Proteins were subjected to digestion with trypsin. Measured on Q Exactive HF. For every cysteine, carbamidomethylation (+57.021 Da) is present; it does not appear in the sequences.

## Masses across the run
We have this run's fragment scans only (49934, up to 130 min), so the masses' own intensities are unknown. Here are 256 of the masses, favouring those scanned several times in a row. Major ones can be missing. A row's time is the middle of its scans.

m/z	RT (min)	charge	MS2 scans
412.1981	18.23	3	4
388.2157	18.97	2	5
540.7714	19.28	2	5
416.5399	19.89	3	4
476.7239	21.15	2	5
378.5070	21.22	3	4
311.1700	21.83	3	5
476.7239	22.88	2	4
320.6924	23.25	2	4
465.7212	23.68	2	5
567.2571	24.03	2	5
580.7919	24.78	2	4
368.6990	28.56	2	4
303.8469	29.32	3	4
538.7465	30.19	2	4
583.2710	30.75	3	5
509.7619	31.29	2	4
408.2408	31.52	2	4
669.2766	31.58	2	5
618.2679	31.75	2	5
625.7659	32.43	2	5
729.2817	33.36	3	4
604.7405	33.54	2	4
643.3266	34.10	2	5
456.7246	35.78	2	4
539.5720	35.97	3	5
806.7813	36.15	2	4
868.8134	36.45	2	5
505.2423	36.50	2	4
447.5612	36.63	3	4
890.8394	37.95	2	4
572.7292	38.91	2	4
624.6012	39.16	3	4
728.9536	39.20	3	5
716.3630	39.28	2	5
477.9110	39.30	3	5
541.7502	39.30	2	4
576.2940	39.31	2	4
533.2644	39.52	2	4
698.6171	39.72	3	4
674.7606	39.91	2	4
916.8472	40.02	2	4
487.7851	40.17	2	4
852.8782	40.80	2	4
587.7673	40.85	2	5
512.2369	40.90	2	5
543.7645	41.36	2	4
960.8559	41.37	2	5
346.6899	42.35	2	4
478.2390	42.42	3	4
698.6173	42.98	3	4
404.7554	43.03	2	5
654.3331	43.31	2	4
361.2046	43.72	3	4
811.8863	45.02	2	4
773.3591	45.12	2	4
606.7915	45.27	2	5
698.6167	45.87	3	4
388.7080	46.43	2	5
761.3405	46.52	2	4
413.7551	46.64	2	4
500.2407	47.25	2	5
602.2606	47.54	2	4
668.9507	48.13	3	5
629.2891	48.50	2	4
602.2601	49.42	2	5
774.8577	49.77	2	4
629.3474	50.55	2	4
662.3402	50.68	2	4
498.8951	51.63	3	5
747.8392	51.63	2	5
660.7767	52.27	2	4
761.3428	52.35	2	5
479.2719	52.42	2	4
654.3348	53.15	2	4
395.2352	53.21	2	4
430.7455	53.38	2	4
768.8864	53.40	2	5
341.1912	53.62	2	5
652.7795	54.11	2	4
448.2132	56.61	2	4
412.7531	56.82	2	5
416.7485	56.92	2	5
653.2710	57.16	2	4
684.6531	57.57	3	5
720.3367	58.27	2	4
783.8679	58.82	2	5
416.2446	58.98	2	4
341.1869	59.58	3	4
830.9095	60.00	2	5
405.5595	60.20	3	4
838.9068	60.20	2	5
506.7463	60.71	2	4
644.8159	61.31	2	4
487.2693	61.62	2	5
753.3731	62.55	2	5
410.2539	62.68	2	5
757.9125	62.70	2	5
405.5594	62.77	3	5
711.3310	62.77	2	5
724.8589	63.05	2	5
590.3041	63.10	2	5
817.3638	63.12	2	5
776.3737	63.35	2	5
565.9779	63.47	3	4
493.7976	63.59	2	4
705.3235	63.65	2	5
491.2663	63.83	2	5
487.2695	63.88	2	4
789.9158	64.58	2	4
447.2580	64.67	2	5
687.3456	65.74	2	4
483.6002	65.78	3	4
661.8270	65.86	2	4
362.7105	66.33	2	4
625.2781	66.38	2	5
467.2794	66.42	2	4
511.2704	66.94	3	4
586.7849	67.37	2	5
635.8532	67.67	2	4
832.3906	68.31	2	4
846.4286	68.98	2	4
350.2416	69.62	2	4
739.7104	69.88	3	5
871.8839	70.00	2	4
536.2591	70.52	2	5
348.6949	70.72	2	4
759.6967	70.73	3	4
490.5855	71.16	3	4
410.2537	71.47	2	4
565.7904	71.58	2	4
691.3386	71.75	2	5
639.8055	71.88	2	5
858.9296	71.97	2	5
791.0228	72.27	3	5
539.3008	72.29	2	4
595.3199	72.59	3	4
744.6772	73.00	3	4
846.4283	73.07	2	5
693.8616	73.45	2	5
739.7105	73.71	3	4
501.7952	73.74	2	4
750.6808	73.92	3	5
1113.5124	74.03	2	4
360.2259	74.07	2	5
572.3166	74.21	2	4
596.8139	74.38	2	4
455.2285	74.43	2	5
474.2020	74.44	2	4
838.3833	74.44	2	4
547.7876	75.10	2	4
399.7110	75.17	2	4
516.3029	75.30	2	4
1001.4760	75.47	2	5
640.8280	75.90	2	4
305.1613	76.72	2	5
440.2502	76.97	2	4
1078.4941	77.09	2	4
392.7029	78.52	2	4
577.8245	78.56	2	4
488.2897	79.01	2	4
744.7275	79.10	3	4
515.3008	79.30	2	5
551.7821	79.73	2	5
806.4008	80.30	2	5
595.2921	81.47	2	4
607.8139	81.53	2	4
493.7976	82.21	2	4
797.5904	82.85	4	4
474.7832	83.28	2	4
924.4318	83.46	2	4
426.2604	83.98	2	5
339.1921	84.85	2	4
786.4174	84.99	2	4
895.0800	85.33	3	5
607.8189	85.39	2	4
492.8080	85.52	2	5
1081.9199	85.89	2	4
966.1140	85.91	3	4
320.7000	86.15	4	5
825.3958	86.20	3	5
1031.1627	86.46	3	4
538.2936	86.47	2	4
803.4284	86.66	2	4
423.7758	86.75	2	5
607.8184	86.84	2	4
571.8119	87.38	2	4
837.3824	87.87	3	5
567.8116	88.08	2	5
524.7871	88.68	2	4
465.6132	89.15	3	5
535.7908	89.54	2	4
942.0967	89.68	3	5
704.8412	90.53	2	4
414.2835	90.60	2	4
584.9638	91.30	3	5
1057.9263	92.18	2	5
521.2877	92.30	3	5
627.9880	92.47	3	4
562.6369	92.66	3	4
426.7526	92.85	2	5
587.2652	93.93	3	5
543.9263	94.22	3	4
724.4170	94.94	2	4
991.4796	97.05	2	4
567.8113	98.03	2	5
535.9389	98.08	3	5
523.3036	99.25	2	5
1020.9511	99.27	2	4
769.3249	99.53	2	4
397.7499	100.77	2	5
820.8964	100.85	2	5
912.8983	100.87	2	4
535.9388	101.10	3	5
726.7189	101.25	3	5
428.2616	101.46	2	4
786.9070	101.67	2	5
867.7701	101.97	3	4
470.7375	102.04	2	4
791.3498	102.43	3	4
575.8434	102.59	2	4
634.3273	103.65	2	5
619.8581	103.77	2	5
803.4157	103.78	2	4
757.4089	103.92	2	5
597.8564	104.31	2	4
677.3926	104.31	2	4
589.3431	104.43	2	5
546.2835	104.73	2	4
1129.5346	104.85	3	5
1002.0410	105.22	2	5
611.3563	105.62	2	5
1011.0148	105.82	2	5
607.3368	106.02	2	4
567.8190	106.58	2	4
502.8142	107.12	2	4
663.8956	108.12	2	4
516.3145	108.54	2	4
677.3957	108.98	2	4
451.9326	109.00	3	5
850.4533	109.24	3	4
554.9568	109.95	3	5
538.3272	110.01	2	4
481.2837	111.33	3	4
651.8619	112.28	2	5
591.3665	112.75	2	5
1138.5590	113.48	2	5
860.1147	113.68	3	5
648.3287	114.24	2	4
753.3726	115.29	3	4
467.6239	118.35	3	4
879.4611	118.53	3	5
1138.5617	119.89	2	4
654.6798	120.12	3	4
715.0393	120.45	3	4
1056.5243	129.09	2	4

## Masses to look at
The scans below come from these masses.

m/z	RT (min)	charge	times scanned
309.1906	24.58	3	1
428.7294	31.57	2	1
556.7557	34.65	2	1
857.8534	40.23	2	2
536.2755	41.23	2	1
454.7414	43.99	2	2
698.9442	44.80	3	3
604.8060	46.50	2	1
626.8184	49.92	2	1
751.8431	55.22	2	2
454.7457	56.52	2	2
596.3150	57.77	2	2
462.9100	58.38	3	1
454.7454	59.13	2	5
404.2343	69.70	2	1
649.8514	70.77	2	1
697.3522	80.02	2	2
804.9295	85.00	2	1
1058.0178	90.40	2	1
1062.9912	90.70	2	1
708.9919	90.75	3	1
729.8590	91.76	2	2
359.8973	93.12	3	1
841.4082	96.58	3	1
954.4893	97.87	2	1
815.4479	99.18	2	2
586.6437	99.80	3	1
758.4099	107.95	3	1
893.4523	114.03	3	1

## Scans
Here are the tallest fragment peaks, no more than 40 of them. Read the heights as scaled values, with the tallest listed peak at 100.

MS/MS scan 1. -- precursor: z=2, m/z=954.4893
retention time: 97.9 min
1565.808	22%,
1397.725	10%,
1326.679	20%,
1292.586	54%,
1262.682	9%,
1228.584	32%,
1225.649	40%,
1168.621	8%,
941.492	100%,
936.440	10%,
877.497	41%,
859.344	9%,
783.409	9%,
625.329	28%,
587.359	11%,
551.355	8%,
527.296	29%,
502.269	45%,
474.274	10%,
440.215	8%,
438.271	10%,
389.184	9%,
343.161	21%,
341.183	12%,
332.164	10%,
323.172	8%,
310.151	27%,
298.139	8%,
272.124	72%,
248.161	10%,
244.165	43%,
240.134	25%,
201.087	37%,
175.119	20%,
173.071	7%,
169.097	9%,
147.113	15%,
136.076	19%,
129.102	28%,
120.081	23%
Leading candidate: AEAAPAATGGGIPGM[Oxidation]LPWPK (almost certain, 99%)
Explained peaks: y8 (941.492), b3 (272.124), y2 (244.165), y8-64 (877.497), y12 (1225.649), b2 (201.087), y4 (527.296), y1-18 (129.102), int(AAP) (240.134), y16 (1565.808), b4 (343.161), y13 (1326.679), y1 (147.113), int(PAAT) (341.183), y14 (1397.725), int(AP) (169.097), y16(2+) (783.409), y13-64 (1262.682), b5 (440.215), y11 (1168.621)

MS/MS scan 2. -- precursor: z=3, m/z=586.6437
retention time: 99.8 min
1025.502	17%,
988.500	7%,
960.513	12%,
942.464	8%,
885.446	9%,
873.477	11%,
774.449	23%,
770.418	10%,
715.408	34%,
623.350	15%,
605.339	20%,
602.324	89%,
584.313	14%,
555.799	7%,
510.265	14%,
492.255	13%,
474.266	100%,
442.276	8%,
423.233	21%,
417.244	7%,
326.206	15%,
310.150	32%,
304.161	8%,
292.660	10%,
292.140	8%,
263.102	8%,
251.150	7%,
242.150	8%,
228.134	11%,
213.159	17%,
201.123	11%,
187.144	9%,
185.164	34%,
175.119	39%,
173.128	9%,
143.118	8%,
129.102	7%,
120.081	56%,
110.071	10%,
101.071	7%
Leading candidate: ATHISLFDGTLQGLER (almost certain, 99%)
Explained peaks: y4 (474.266), y5 (602.324), F immonium (120.081), y1 (175.119), y6 (715.408), b3 (310.150), b4 (423.233), b6-18 (605.339), b10-18 (1025.502), b6 (623.350), b5 (510.265), y5-18 (584.313), b5-18 (492.255), int(IS) (201.123), y8 (873.477), y5-18(2+) (292.660), H immonium (110.071), b7 (770.418), b8 (885.446), int(IS-28) (173.128), int(LQ) (242.150), b3-18 (292.140), b9 (942.464), y2 (304.161), int(FD) (263.102), y9 (988.500), Q immonium (101.071), y3 (417.244), int(HI) (251.150)

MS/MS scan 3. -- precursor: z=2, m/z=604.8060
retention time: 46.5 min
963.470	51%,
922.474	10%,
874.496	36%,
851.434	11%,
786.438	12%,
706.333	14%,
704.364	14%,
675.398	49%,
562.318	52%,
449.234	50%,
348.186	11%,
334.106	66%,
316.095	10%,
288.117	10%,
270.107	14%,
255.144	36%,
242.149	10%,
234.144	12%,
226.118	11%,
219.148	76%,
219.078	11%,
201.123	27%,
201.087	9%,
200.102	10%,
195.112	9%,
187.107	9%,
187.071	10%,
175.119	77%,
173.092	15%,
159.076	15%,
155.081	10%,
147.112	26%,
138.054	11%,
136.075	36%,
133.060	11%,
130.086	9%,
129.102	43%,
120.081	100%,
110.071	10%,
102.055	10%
Leading candidate: DAM[Oxidation]AQILTNSK selected as M+1 (almost certain, 99%)
Explained peaks: b3 (334.106), y5 (562.318), y4 (449.234), y6 (675.398), y1-18 (129.102), y8 (874.496), y1 (147.112), a2 (159.076), b3-64 (270.107), y7-17 (786.438), y2 (234.144), y3 (348.186), b2 (187.071), b3-18 (316.095), y1-17 (130.086)

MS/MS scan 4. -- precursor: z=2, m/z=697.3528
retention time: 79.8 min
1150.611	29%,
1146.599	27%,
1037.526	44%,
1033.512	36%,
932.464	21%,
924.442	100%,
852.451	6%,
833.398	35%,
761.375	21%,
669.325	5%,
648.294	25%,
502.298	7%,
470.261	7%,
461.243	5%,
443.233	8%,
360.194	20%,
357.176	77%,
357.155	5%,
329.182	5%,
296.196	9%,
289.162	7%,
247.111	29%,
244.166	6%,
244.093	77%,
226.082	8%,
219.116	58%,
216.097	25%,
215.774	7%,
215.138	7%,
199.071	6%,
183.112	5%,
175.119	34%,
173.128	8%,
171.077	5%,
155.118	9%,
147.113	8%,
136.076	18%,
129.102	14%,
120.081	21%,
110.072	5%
Leading candidate: NELIYITEENR (almost certain, 99%)
Explained peaks: y7 (924.442), b3 (357.176), b2 (244.093), y8 (1037.526), y1 (175.119), y9 (1150.611), a2 (216.097), y5 (648.294), y6 (761.375), Y immonium (136.076), b2-18 (226.082), int(IT) (215.138), b4 (470.261), y2 (289.162), a3 (329.182)

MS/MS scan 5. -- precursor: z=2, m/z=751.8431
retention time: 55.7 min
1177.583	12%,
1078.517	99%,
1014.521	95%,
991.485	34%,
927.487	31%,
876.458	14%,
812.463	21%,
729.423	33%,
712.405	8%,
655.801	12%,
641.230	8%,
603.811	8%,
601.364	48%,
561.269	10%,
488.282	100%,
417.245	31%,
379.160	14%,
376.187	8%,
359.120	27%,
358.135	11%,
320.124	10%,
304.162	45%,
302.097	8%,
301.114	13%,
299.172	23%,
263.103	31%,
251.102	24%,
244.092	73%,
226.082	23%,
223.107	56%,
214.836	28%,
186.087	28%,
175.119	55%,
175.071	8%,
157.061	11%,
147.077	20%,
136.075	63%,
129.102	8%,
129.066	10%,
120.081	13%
Leading candidate: SSSYSDM[Oxidation]QIAIER (almost certain, 99%)
Explained peaks: y4 (488.282), y9 (1078.517), y9-64 (1014.521), b3-18 (244.092), Y immonium (136.075), int(SY-28) (223.107), y1 (175.119), y5 (601.364), y2 (304.162), y8 (991.485), y6 (729.423), y8-64 (927.487), y3 (417.245), int(SY) (251.102), y7-64 (812.463), a2 (147.077), y7 (876.458), y11-18(2+) (655.801), y10-64 (1177.583), b2-18 (157.061), b2 (175.071)

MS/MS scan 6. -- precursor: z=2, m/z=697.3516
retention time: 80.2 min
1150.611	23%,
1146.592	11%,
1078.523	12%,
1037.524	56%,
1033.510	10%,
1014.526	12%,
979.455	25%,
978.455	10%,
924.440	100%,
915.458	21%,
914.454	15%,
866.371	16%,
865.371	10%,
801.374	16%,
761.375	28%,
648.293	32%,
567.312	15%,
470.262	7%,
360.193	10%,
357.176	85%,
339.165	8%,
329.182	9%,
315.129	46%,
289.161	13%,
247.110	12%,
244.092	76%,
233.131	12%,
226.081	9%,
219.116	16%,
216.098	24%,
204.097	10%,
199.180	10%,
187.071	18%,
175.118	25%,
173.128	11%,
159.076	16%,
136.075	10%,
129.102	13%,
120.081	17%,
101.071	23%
Same precursor as scan 4 and at about the same time. Shared peaks include scan 4's b4, y1, y2, y5, y6, y7, y8 and y9.
Leading candidate: NELIYITEENR (almost certain, 99%)
Explained peaks: y7 (924.440), b3 (357.176), b2 (244.092), y8 (1037.524), y5 (648.293), y6 (761.375), y1 (175.118), a2 (216.098), y9 (1150.611), y2 (289.161), Y immonium (136.075), b2-18 (226.081), a3 (329.182), b3-18 (339.165), b4 (470.262)

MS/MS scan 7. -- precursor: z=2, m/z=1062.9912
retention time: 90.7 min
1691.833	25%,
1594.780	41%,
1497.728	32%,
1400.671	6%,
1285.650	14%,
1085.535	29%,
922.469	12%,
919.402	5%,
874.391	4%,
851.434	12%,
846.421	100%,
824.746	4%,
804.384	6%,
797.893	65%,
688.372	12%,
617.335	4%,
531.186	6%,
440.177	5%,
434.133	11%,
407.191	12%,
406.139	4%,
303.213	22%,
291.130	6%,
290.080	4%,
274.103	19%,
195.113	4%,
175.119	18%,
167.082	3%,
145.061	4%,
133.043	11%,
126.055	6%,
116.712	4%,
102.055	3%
Leading candidate: SGECPPPDTVYAYANSLQR (almost certain, 99%)
Explained peaks: y15(2+) (846.421), y14(2+) (797.893), y14 (1594.780), y13 (1497.728), y9 (1085.535), y15 (1691.833), b3 (274.103), y1 (175.119), y11 (1285.650), y8 (922.469), int(PPPD) (407.191), y6 (688.372), y7 (851.434), b4 (434.133), C(cam) immonium (133.043), y12 (1400.671), b5 (531.186), int(PP) (195.113), int(EC) (290.080), y5 (617.335), a4 (406.139), b2 (145.061), E immonium (102.055)

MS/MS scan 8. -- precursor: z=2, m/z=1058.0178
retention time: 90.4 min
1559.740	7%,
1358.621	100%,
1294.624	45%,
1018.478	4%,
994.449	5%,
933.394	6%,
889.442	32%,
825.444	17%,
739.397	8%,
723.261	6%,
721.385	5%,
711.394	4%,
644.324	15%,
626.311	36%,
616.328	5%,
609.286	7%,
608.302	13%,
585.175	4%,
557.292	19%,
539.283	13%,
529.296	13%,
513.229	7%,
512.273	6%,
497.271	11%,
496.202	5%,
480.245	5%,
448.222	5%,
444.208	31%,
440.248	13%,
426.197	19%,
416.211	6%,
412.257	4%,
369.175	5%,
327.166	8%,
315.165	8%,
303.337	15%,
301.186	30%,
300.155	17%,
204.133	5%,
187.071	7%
Leading candidate: SGLGEISIPENEPGSSIM[Oxidation]PGK (more likely than not, 65%) / SGLGELSIPENEPGSSIM[Oxidation]PGK (less likely, 30%)
Explained peaks (top candidate): y13 (1358.621), y13-64 (1294.624), b7-18 (626.311), y9 (889.442), b5 (444.208), y3 (301.186), b5-18 (426.197), b6 (557.292), int(LGE) (300.155), y9-64 (825.444), b7 (644.324), b6-18 (539.283), a6 (529.296), b8-18 (739.397), b4 (315.165), int(GE) (187.071), a5 (416.211), a7 (616.328), y2 (204.133), y4 (448.222), y10 (1018.478)

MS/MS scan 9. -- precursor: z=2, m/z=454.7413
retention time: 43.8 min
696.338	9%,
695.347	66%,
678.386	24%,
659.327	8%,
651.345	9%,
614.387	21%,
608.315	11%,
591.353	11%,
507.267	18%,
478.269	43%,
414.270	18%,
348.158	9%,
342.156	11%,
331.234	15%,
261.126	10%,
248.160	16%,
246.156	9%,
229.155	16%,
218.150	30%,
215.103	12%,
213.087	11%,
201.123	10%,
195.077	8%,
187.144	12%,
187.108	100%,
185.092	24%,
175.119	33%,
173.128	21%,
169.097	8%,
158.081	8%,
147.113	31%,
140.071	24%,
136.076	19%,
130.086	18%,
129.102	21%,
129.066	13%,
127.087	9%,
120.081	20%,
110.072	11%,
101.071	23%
Leading candidate: ETSIM[Oxidation]IAK (almost certain, 99%)
Explained peaks: y4 (478.269), y1 (147.113), y2 (218.150), y6 (678.386), y1-18 (129.102), y6-64 (614.387), y4-64 (414.270), y1-17 (130.086), y3 (331.234), b2-18 (213.087), y5 (591.353), y2-17 (201.123), int(SIM[Oxidation]) (348.158)

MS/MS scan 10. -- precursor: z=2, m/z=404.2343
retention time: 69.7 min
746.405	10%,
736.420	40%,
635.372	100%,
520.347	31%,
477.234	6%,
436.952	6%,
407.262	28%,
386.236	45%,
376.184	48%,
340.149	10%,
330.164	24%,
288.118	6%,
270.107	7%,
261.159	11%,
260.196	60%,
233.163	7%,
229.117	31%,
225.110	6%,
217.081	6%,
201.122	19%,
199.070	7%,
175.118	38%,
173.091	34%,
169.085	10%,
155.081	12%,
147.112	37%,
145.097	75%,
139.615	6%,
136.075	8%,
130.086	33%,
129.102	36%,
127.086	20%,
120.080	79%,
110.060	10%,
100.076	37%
Leading candidate: ATDLFLK (almost certain, 99%)
Explained peaks: y5 (635.372), F immonium (120.080), a2 (145.097), y2 (260.196), int(DLF) (376.184), y6 (736.420), y1 (147.112), y1-18 (129.102), b2 (173.091), y1-17 (130.086), int(DL) (229.117), y4 (520.347), y3 (407.262), int(TDL) (330.164), int(DL-28) (201.122), b2-18 (155.081), int(LF) (261.159), int(LF-28) (233.163), int(TD-18) (199.070), b3-18 (270.107), b3 (288.118), int(TDLF) (477.234), int(TD) (217.081)

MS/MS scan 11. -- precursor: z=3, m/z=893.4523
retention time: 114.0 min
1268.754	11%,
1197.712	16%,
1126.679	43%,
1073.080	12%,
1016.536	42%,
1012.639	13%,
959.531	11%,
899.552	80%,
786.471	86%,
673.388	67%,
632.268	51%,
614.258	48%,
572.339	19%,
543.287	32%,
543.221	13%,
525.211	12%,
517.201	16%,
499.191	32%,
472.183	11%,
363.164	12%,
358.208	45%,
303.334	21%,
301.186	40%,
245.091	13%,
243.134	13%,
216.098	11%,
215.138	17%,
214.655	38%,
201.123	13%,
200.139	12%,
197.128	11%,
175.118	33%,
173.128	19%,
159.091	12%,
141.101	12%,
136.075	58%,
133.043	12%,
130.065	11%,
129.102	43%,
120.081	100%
Leading candidate: ELCSAAITM[Oxidation]SDNTAANLLLTTIGGPK (highly likely, 90%)
Explained peaks: y8 (786.471), y9 (899.552), y7 (673.388), b6 (632.268), b6-18 (614.258), y4 (358.208), y11 (1126.679), y1-18 (129.102), y3 (301.186), y6 (572.339), a2 (215.138), y12 (1197.712), y10 (1012.639), b5-18 (543.221), b2 (243.134), C(cam) immonium (133.043), y13 (1268.754), b4-18 (472.183), int(NT) (216.098)

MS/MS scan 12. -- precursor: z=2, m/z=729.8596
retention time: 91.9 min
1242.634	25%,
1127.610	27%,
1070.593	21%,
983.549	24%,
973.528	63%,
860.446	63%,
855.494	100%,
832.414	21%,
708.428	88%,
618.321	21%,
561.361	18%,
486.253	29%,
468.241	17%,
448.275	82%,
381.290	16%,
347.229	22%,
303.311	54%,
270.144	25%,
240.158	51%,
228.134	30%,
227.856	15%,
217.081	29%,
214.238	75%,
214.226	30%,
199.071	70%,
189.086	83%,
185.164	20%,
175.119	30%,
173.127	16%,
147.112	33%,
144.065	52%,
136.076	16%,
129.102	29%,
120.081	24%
Leading candidate: no confident match

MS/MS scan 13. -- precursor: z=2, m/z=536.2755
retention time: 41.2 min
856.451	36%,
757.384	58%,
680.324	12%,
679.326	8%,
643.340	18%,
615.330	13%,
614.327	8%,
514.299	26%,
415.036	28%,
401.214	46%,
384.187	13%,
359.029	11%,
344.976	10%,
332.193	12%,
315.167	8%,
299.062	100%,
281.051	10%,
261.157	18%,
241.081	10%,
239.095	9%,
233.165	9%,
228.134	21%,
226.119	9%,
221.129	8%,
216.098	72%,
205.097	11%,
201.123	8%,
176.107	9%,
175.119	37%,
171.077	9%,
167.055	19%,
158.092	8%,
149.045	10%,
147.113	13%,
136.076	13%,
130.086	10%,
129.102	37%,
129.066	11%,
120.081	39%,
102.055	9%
Leading candidate: TNVNEIPER (almost certain, 99%)
Explained peaks: b2 (216.098), y6 (757.384), y3 (401.214), y1 (175.119), y7 (856.451), y4 (514.299), y5 (643.340), y3-17 (384.187), E immonium (102.055), b3 (315.167), y1-17 (158.092)

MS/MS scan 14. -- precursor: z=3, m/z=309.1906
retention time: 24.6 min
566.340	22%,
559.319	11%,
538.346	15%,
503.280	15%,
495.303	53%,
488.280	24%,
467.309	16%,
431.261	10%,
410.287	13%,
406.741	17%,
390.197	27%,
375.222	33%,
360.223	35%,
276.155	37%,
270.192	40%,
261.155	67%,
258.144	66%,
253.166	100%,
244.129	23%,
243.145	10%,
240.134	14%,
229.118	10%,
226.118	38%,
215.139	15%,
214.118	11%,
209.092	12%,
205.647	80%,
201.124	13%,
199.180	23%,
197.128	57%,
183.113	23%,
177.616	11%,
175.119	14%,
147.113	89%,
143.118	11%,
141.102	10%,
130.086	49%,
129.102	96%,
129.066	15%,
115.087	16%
Leading candidate: LRPAGAVNK (almost certain, 99%)
Explained peaks: b2-17 (253.166), y1-18 (129.102), y1 (147.113), y2 (261.155), b5 (495.303), y1-17 (130.086), b2 (270.192), int(PAG) (226.118), y3 (360.223), y5 (488.280), y2-17 (244.129), b6 (566.340), y8(2+) (406.741), a5 (467.309), a6 (538.346), int(AG) (129.066), b3-18(2+) (175.119), int(VN) (214.118), y6 (559.319), y2-18 (243.145), y4 (431.261)

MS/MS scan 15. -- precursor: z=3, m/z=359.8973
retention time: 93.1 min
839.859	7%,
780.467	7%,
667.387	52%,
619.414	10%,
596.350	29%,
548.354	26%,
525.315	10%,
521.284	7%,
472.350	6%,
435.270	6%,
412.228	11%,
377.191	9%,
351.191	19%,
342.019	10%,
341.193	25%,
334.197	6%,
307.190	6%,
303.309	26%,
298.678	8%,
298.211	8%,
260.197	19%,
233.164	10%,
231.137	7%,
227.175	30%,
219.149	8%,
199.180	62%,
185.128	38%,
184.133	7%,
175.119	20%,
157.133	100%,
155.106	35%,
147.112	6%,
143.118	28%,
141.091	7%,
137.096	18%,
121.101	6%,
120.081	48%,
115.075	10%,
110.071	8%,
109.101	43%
Leading candidate: ALLLAALAHGK (almost certain, 99%)
Explained peaks: a2 (157.133), y7 (667.387), b2 (185.128), y6 (596.350), y3 (341.193), y4 (412.228), y5 (525.315), y6(2+) (298.678), H immonium (110.071), b3 (298.211), y8 (780.467), y7(2+) (334.197), y1 (147.112)

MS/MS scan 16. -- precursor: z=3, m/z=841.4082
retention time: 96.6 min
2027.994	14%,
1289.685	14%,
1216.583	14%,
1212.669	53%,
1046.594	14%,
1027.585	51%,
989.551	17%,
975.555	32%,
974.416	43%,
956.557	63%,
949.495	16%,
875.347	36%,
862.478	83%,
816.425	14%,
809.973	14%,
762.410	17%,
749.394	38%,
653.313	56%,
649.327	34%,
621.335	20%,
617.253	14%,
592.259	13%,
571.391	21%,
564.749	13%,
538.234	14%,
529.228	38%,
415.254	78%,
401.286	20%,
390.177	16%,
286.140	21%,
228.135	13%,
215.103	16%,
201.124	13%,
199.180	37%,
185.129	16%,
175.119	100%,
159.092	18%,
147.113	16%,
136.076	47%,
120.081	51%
Leading candidate: HFM[Oxidation]NASGGGVTASGGEAILQAEFVR (highly likely, 90%)
Explained peaks: y1 (175.119), y7 (862.478), F immonium (120.081), b10 (974.416), b11-18(2+) (529.228), y6 (749.394), b9 (875.347), y8 (975.555), y5 (621.335), int(AI) (185.129), b5 (617.253), y12 (1289.685), y9 (1046.594), b11(2+) (538.234), int(VT) (201.124), b12-18(2+) (564.749)
Likely also present: LLDQGQAGDNVGLLLR [z=2] - y3 (401.286), y5 (571.391), y9 (956.557), y10 (1027.585), y12 (1212.669)

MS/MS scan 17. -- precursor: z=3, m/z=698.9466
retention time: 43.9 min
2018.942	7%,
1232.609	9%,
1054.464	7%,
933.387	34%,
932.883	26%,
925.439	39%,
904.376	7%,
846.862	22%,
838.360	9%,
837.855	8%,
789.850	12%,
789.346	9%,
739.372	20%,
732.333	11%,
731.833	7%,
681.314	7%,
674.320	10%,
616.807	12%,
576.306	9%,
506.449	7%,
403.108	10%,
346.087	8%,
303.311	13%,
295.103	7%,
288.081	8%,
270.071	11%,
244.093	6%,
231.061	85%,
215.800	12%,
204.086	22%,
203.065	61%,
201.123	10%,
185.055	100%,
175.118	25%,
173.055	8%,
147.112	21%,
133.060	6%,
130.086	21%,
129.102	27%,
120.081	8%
Leading candidate: unassigned

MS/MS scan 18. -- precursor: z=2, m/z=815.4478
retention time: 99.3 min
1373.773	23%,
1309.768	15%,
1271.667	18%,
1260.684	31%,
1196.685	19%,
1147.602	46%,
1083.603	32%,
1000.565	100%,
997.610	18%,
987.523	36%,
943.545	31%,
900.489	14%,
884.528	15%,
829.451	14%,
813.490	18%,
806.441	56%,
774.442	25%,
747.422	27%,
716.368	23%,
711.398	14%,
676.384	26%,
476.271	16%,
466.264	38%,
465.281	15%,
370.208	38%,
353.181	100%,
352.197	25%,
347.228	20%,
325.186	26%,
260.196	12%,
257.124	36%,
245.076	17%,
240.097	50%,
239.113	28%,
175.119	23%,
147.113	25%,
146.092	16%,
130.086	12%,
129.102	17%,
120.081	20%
Leading candidate: QQLLM[Oxidation]GPVASLESIK (almost certain, 99%)
Explained peaks: b3-17 (353.181), y10 (1000.565), prec-18(2+) (806.441), b2-17 (240.097), y11 (1147.602), b4-17 (466.264), b3 (370.208), b2 (257.124), y11-64 (1083.603), y12 (1260.684), y9 (943.545), b2-18 (239.113), y7 (747.422), int(GPVA) (325.186), y6 (676.384), b3-18 (352.197), y1 (147.113), y13 (1373.773), y3 (347.228), y12-64 (1196.685), y1-18 (129.102), y4 (476.271), y13-64 (1309.768), b4-18 (465.281), y2 (260.196), y1-17 (130.086)

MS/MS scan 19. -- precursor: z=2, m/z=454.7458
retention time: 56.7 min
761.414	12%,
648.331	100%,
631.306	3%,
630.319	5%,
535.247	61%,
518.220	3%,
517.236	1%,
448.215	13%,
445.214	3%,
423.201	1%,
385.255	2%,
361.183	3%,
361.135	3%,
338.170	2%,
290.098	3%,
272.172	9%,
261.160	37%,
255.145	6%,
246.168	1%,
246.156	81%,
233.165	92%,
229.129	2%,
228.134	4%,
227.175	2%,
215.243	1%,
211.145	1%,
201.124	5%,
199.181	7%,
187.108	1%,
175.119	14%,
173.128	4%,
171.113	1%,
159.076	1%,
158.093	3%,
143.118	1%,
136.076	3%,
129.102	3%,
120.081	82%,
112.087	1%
Leading candidate: FLISSDAR (almost certain, 99%)
Explained peaks: y6 (648.331), a2 (233.165), F immonium (120.081), y2 (246.156), y5 (535.247), b2 (261.160), y1 (175.119), y4 (448.215), y7 (761.414), int(LI-28) (199.181), y6-18 (630.319), int(IS) (201.124), int(IS-28) (173.128), y1-17 (158.093), y3 (361.183), int(SSD) (290.098), y6-17 (631.306), int(SSDA) (361.135), y5-17 (518.220), int(LI) (227.175), y2-17 (229.129), y5-18 (517.236), R-17 immonium (112.087)

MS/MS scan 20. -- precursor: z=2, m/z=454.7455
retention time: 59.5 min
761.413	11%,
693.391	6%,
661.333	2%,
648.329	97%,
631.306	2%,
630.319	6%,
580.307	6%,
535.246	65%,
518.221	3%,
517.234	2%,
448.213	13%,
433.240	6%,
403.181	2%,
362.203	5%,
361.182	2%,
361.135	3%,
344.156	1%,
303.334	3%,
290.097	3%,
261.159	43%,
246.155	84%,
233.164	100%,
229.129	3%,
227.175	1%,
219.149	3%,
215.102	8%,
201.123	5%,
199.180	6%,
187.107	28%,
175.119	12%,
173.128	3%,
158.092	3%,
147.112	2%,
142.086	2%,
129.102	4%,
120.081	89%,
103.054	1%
The same precursor as scan 19, but 3 min later. Shared peaks include that scan's b2, y1, y2, y3, y4, y5, y6 and y7.
Leading candidate: FLISSDAR (almost certain, 99%)
Explained peaks: a2 (233.164), y6 (648.329), F immonium (120.081), y2 (246.155), y5 (535.246), b2 (261.159), y4 (448.213), y1 (175.119), y7 (761.413), int(LI-28) (199.180), y6-18 (630.319), int(IS) (201.123), y2-17 (229.129), y1-17 (158.092), int(SSDA) (361.135), int(SSD) (290.097), y5-17 (518.221), int(IS-28) (173.128), y6-17 (631.306), y3 (361.182), y5-18 (517.234), int(ISSD) (403.181), int(LI) (227.175), y3-17 (344.156)

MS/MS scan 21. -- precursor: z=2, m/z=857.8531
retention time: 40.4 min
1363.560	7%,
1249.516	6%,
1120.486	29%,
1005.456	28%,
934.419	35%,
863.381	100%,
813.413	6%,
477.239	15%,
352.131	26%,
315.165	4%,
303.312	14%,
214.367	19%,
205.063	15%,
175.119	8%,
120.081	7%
Leading candidate: M[Oxidation]GFNEDAAP[Oxidation]ASDSNTR (more likely than not, 70%)
Explained peaks: y8 (863.381), y9 (934.419), y11 (1120.486), y10 (1005.456), b3 (352.131), b2 (205.063), y4 (477.239), y1 (175.119), F immonium (120.081), y13 (1363.560), y12 (1249.516)

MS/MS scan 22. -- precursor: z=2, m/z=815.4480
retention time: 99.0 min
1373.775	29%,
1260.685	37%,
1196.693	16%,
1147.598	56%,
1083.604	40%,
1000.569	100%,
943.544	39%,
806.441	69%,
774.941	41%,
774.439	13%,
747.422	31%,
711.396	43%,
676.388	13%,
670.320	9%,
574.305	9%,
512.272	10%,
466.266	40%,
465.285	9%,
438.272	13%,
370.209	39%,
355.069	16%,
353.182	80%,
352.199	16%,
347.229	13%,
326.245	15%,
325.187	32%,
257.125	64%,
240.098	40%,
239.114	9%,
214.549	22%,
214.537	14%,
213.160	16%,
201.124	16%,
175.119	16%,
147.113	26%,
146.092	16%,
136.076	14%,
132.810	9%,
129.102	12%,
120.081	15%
Same precursor as scan 18 and at about the same time. Recurring here: that scan's y3, y6, y7, y9, y10, y11, y12 and y13.
Leading candidate: QQLLM[Oxidation]GPVASLESIK (almost certain, 99%)
Explained peaks: y10 (1000.569), b3-17 (353.182), prec-18(2+) (806.441), b2 (257.125), y11 (1147.598), y11-64 (1083.604), b4-17 (466.266), b2-17 (240.098), b3 (370.209), y9 (943.544), y12 (1260.685), int(GPVA) (325.187), y7 (747.422), y13 (1373.775), y1 (147.113), b3-18 (352.199), y12-64 (1196.693), int(SL) (201.124), y3 (347.229), y6 (676.388), y1-18 (129.102), y11(2+) (574.305), b4-18 (465.285), b2-18 (239.114), b6-17 (670.320)

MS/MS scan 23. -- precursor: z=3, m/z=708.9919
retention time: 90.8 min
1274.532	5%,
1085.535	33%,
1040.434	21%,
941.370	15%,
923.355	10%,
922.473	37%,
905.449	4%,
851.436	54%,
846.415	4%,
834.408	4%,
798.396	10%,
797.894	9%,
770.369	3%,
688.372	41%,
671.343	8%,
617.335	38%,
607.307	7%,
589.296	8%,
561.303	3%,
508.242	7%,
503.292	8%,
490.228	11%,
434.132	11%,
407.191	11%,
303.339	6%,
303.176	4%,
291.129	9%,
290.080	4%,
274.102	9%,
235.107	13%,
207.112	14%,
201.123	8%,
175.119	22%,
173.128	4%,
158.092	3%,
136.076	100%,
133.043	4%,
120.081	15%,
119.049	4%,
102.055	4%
The same neutral mass as scan 7, in a different charge state and at about the same time. Recurring here: scan 7's y1, y5, y6, y7, y8, y9, y14(2+) and y15(2+).
Leading candidate: SGECPPPDTVYAYANSLQR (almost certain, 99%)
Explained peaks: Y immonium (136.076), y7 (851.436), y6 (688.372), y5 (617.335), y8 (922.473), y9 (1085.535), y1 (175.119), b10 (1040.434), b9 (941.370), int(YA-28) (207.112), int(YA) (235.107), int(PPPD) (407.191), b4 (434.132), y14(2+) 13C (798.396), b9-18 (923.355), b3 (274.102), y14(2+) (797.894), int(TV) (201.123), y4 (503.292), y6-17 (671.343), int(PPPDTV) (607.307), int(PPPDT) (508.242), b12 (1274.532), int(EC) (290.080), C(cam) immonium (133.043), E immonium (102.055), y7-17 (834.408), y15(2+) (846.415), y2 (303.176), y8-17 (905.449), int(TV-28) (173.128), y1-17 (158.092)

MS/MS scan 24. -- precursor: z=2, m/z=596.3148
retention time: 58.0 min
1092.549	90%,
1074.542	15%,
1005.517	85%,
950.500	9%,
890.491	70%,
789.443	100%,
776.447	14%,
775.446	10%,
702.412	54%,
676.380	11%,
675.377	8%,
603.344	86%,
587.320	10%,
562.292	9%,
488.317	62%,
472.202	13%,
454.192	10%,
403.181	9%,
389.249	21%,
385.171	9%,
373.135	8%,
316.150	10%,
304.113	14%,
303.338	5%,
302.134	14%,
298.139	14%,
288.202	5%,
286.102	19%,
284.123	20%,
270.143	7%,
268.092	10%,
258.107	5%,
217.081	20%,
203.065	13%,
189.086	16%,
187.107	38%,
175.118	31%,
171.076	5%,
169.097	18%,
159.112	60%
Leading candidate: VSN[Deamidated]TSVDVTIR (almost certain, 99%)
Explained peaks: y7 (789.443), y10 (1092.549), y5 (603.344), y9 (1005.517), y8 (890.491), y4 (488.317), a2 (159.112), y6 (702.412), b2 (187.107), y1 (175.118), y3 (389.249), int(N[Deamidated]T) (217.081), b3-18 (284.123), int(SN[Deamidated]T-18) (286.102), b2-18 (169.097), int(TS) (189.086), y10-18 (1074.542), int(SN[Deamidated]T) (304.113), b3 (302.134), int(DVT-18) (298.139), int(SN[Deamidated]) (203.065), b5-18 (472.202), int(DVT) (316.150), b4 (403.181), b4-18 (385.171), int(TS-18) (171.076), y2 (288.202)

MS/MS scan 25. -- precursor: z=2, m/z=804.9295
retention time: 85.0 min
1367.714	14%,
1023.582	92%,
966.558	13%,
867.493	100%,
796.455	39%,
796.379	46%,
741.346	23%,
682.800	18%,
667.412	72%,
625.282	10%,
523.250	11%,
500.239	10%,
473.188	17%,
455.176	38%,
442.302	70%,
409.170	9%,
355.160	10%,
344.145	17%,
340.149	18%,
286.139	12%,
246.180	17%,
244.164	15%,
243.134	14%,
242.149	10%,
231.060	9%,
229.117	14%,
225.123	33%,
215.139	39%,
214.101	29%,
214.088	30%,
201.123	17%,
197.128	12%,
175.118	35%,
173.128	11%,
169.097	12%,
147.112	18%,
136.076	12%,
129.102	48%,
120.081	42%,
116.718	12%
Leading candidate: EIDDLGVAEGPAPVVK (almost certain, 99%)
Explained peaks: y9 (867.493), y11 (1023.582), y7 (667.412), y4 (442.302), y1-18 (129.102), y8 (796.455), a2 (215.139), b4-18 (455.176), b2-18 (225.123), y1 (147.112), b3-18 (340.149), y2 (246.180), int(IDD) (344.145), int(ID-28) (201.123), b4 (473.188), b2 (243.134), int(ID) (229.117), y10 (966.558), int(PV) (197.128), int(PA) (169.097), int(DLG) (286.139), int(AEGP) (355.160), b6-18 (625.282), int(DD) (231.060)

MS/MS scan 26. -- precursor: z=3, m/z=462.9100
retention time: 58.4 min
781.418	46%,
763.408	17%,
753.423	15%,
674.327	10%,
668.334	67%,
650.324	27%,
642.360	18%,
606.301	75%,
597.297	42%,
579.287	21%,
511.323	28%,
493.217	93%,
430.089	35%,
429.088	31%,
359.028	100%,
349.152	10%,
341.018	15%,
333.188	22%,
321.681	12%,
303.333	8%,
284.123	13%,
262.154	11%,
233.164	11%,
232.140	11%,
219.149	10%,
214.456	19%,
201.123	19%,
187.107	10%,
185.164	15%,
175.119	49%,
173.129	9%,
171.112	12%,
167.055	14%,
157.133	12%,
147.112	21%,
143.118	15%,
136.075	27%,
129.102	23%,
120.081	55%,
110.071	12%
Leading candidate: EVRPDAIICTGR (almost certain, 99%)
Explained peaks: y4 (493.217), y5 (606.301), b6 (668.334), y1 (175.119), b7 (781.418), b5 (597.297), b6-18 (650.324), y3 (333.188), b5-18 (579.287), a2 (201.123), b7-18 (763.408), a7 (753.423), int(PDA) (284.123), y2 (232.140)

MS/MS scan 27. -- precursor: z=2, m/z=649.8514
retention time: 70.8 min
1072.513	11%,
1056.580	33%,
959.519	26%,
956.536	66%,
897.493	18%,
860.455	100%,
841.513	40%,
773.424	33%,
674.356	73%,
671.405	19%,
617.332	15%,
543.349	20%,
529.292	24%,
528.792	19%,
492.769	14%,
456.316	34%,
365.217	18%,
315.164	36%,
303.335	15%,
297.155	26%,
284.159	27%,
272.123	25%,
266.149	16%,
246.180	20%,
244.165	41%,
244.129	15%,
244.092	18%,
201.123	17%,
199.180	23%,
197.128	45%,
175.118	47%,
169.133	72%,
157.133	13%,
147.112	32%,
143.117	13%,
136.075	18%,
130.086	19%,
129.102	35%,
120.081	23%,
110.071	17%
Leading candidate: AN[Deamidated]GVDGLQSPIVK (almost certain, 98%)
Explained peaks: y9 (956.536), y8 (841.513), y1-18 (129.102), y4 (456.316), y1 (147.112), int(N[Deamidated]GV) (272.123), y5 (543.349), y2 (246.180), y1-17 (130.086), y6 (671.405), b3 (244.092)

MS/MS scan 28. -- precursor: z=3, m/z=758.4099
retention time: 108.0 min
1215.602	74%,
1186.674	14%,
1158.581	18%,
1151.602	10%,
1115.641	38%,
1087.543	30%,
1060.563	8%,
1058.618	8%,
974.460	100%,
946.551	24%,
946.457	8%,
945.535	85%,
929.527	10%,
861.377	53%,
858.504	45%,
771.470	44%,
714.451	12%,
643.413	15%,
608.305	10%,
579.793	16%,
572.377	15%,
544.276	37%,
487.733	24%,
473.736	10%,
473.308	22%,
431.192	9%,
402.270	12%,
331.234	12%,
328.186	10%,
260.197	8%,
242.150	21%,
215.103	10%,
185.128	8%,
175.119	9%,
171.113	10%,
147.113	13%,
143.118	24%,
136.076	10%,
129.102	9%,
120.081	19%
Leading candidate: RLM[Oxidation]EEEGILAGISSGAAVAAALK (almost certain, 99%)
Explained peaks: b8 (974.460), y11 (945.535), b11 (1215.602), b7 (861.377), y10 (858.504), y9 (771.470), y13 (1115.641), b9(2+) (544.276), b9 (1087.543), b8(2+) (487.733), int(GI-28) (143.118), y5 (473.308), int(LAG) (242.150), b10 (1158.581), b10(2+) (579.793), y7 (643.413), y6 (572.377), y14 (1186.674), y1 (147.113), y8 (714.451), y3 (331.234), y4 (402.270), b11-64 (1151.602), int(GI) (171.113), b11(2+) (608.305), b7(2+) (431.192), y1-18 (129.102), y2 (260.197), y12 (1058.618), int(LA) (185.128)

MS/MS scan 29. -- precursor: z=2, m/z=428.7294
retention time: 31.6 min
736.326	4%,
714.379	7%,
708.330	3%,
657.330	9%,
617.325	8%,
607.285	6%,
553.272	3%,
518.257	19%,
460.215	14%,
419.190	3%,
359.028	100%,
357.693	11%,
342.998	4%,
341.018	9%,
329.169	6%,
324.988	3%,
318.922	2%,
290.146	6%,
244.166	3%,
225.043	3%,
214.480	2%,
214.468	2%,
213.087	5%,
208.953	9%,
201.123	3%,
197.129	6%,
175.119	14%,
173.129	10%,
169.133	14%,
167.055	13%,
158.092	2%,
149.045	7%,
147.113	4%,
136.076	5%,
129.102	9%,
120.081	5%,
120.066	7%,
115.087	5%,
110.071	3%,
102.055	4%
Leading candidate: AAPVVEDR (almost certain, 99%)
Explained peaks: y4 (518.257), y1 (175.119), y6(2+) (357.693), y5 (617.325), y6 (714.379), y2 (290.146), a2 (115.087), E immonium (102.055), y3 (419.190), y1-17 (158.092)

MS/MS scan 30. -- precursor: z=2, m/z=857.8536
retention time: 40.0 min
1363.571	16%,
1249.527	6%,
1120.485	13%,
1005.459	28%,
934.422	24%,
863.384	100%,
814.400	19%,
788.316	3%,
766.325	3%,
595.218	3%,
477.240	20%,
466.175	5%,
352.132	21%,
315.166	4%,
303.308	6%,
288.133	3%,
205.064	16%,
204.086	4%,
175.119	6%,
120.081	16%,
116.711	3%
Leading candidate: M[Oxidation]GFNEDAAP[Oxidation]ASDSNTR (about even, 50%)
Explained peaks: y8 (863.384), y10 (1005.459), y9 (934.422), b3 (352.132), y4 (477.240), b2 (205.064), y13 (1363.571), F immonium (120.081), y11 (1120.485), y12 (1249.527), y1 (175.119), b4 (466.175), b8-64 (788.316), b3-64 (288.133), b5 (595.218)

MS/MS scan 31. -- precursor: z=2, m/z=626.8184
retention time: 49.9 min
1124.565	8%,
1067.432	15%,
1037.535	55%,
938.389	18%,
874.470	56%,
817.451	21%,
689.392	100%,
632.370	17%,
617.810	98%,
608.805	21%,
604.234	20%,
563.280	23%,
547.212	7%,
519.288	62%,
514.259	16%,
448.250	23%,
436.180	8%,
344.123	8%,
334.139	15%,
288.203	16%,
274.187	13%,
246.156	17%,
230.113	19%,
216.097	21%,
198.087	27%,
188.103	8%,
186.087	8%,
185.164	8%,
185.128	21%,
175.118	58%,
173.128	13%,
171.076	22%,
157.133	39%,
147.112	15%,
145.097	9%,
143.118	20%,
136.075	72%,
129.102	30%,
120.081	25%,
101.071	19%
Leading candidate: QSYGQGIASSVR (almost certain, 99%)
Explained peaks: y7 (689.392), prec-18(2+) (617.810), Y immonium (136.075), y5 (519.288), y1 (175.118), y9 (874.470), y10 (1037.535), int(IA-28) (157.133), b2-18 (198.087), y4 (448.250), b2 (216.097), int(IA) (185.128), y8 (817.451), b6-17 (604.234), a1 (101.071), y6 (632.370), y2 (274.187), a2 (188.103), y11 (1124.565), int(GQ) (186.087), b4 (436.180), b5-17 (547.212)

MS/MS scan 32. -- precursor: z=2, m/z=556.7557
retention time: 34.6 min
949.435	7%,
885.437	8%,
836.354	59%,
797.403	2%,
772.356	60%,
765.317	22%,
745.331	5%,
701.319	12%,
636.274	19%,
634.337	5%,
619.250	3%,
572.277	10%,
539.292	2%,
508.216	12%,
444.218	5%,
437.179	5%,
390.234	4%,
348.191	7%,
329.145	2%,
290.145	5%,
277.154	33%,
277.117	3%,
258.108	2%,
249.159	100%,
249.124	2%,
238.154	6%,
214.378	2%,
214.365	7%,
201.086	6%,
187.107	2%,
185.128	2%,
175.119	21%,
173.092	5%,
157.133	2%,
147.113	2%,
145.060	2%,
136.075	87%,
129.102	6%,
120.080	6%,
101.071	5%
Leading candidate: YLAEQAM[Oxidation]DR (almost certain, 99%)
Explained peaks: a2 (249.159), Y immonium (136.075), y7-64 (772.356), y7 (836.354), b2 (277.154), y6 (765.317), y1 (175.119), y5 (636.274), y4 (508.216), y6-64 (701.319), y5-64 (572.277), y8-64 (885.437), y8 (949.435), b3 (348.191), int(AE) (201.086), y4-64 (444.218), Q immonium (101.071), int(AE-28) (173.092), y2 (290.145), y3 (437.179), y5-17 (619.250), int(EQ) (258.108), int(AEQ) (329.145), int(LA) (185.128), int(LA-28) (157.133)

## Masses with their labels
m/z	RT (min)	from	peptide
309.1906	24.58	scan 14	LRPAGAVNK
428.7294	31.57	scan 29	AAPVVEDR
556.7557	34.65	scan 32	YLAEQAM[Oxidation]DR
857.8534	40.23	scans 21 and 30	M[Oxidation]GFNEDAAP[Oxidation]ASDSNTR (uncertain)
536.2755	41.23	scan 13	TNVNEIPER
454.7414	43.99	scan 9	ETSIM[Oxidation]IAK
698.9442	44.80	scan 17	unassigned
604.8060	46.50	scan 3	DAM[Oxidation]AQILTNSK selected as M+1
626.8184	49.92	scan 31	QSYGQGIASSVR
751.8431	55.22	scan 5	SSSYSDM[Oxidation]QIAIER
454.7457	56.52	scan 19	FLISSDAR
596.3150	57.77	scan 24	VSN[Deamidated]TSVDVTIR
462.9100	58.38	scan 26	EVRPDAIICTGR
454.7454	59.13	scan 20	FLISSDAR
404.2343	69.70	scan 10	ATDLFLK
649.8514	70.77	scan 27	AN[Deamidated]GVDGLQSPIVK
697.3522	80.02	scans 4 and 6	NELIYITEENR
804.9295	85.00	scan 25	EIDDLGVAEGPAPVVK
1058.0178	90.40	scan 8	SGLGEISIPENEPGSSIM[Oxidation]PGK (I or L uncertain)
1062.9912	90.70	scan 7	SGECPPPDTVYAYANSLQR
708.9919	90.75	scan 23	SGECPPPDTVYAYANSLQR
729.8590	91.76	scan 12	unassigned
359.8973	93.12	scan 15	ALLLAALAHGK
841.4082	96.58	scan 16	HFM[Oxidation]NASGGGVTASGGEAILQAEFVR
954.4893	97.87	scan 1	AEAAPAATGGGIPGM[Oxidation]LPWPK
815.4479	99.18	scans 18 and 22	QQLLM[Oxidation]GPVASLESIK
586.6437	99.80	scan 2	ATHISLFDGTLQGLER
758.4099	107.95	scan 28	RLM[Oxidation]EEEGILAGISSGAAVAAALK
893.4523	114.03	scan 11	ELCSAAITM[Oxidation]SDNTAANLLLTTIGGPK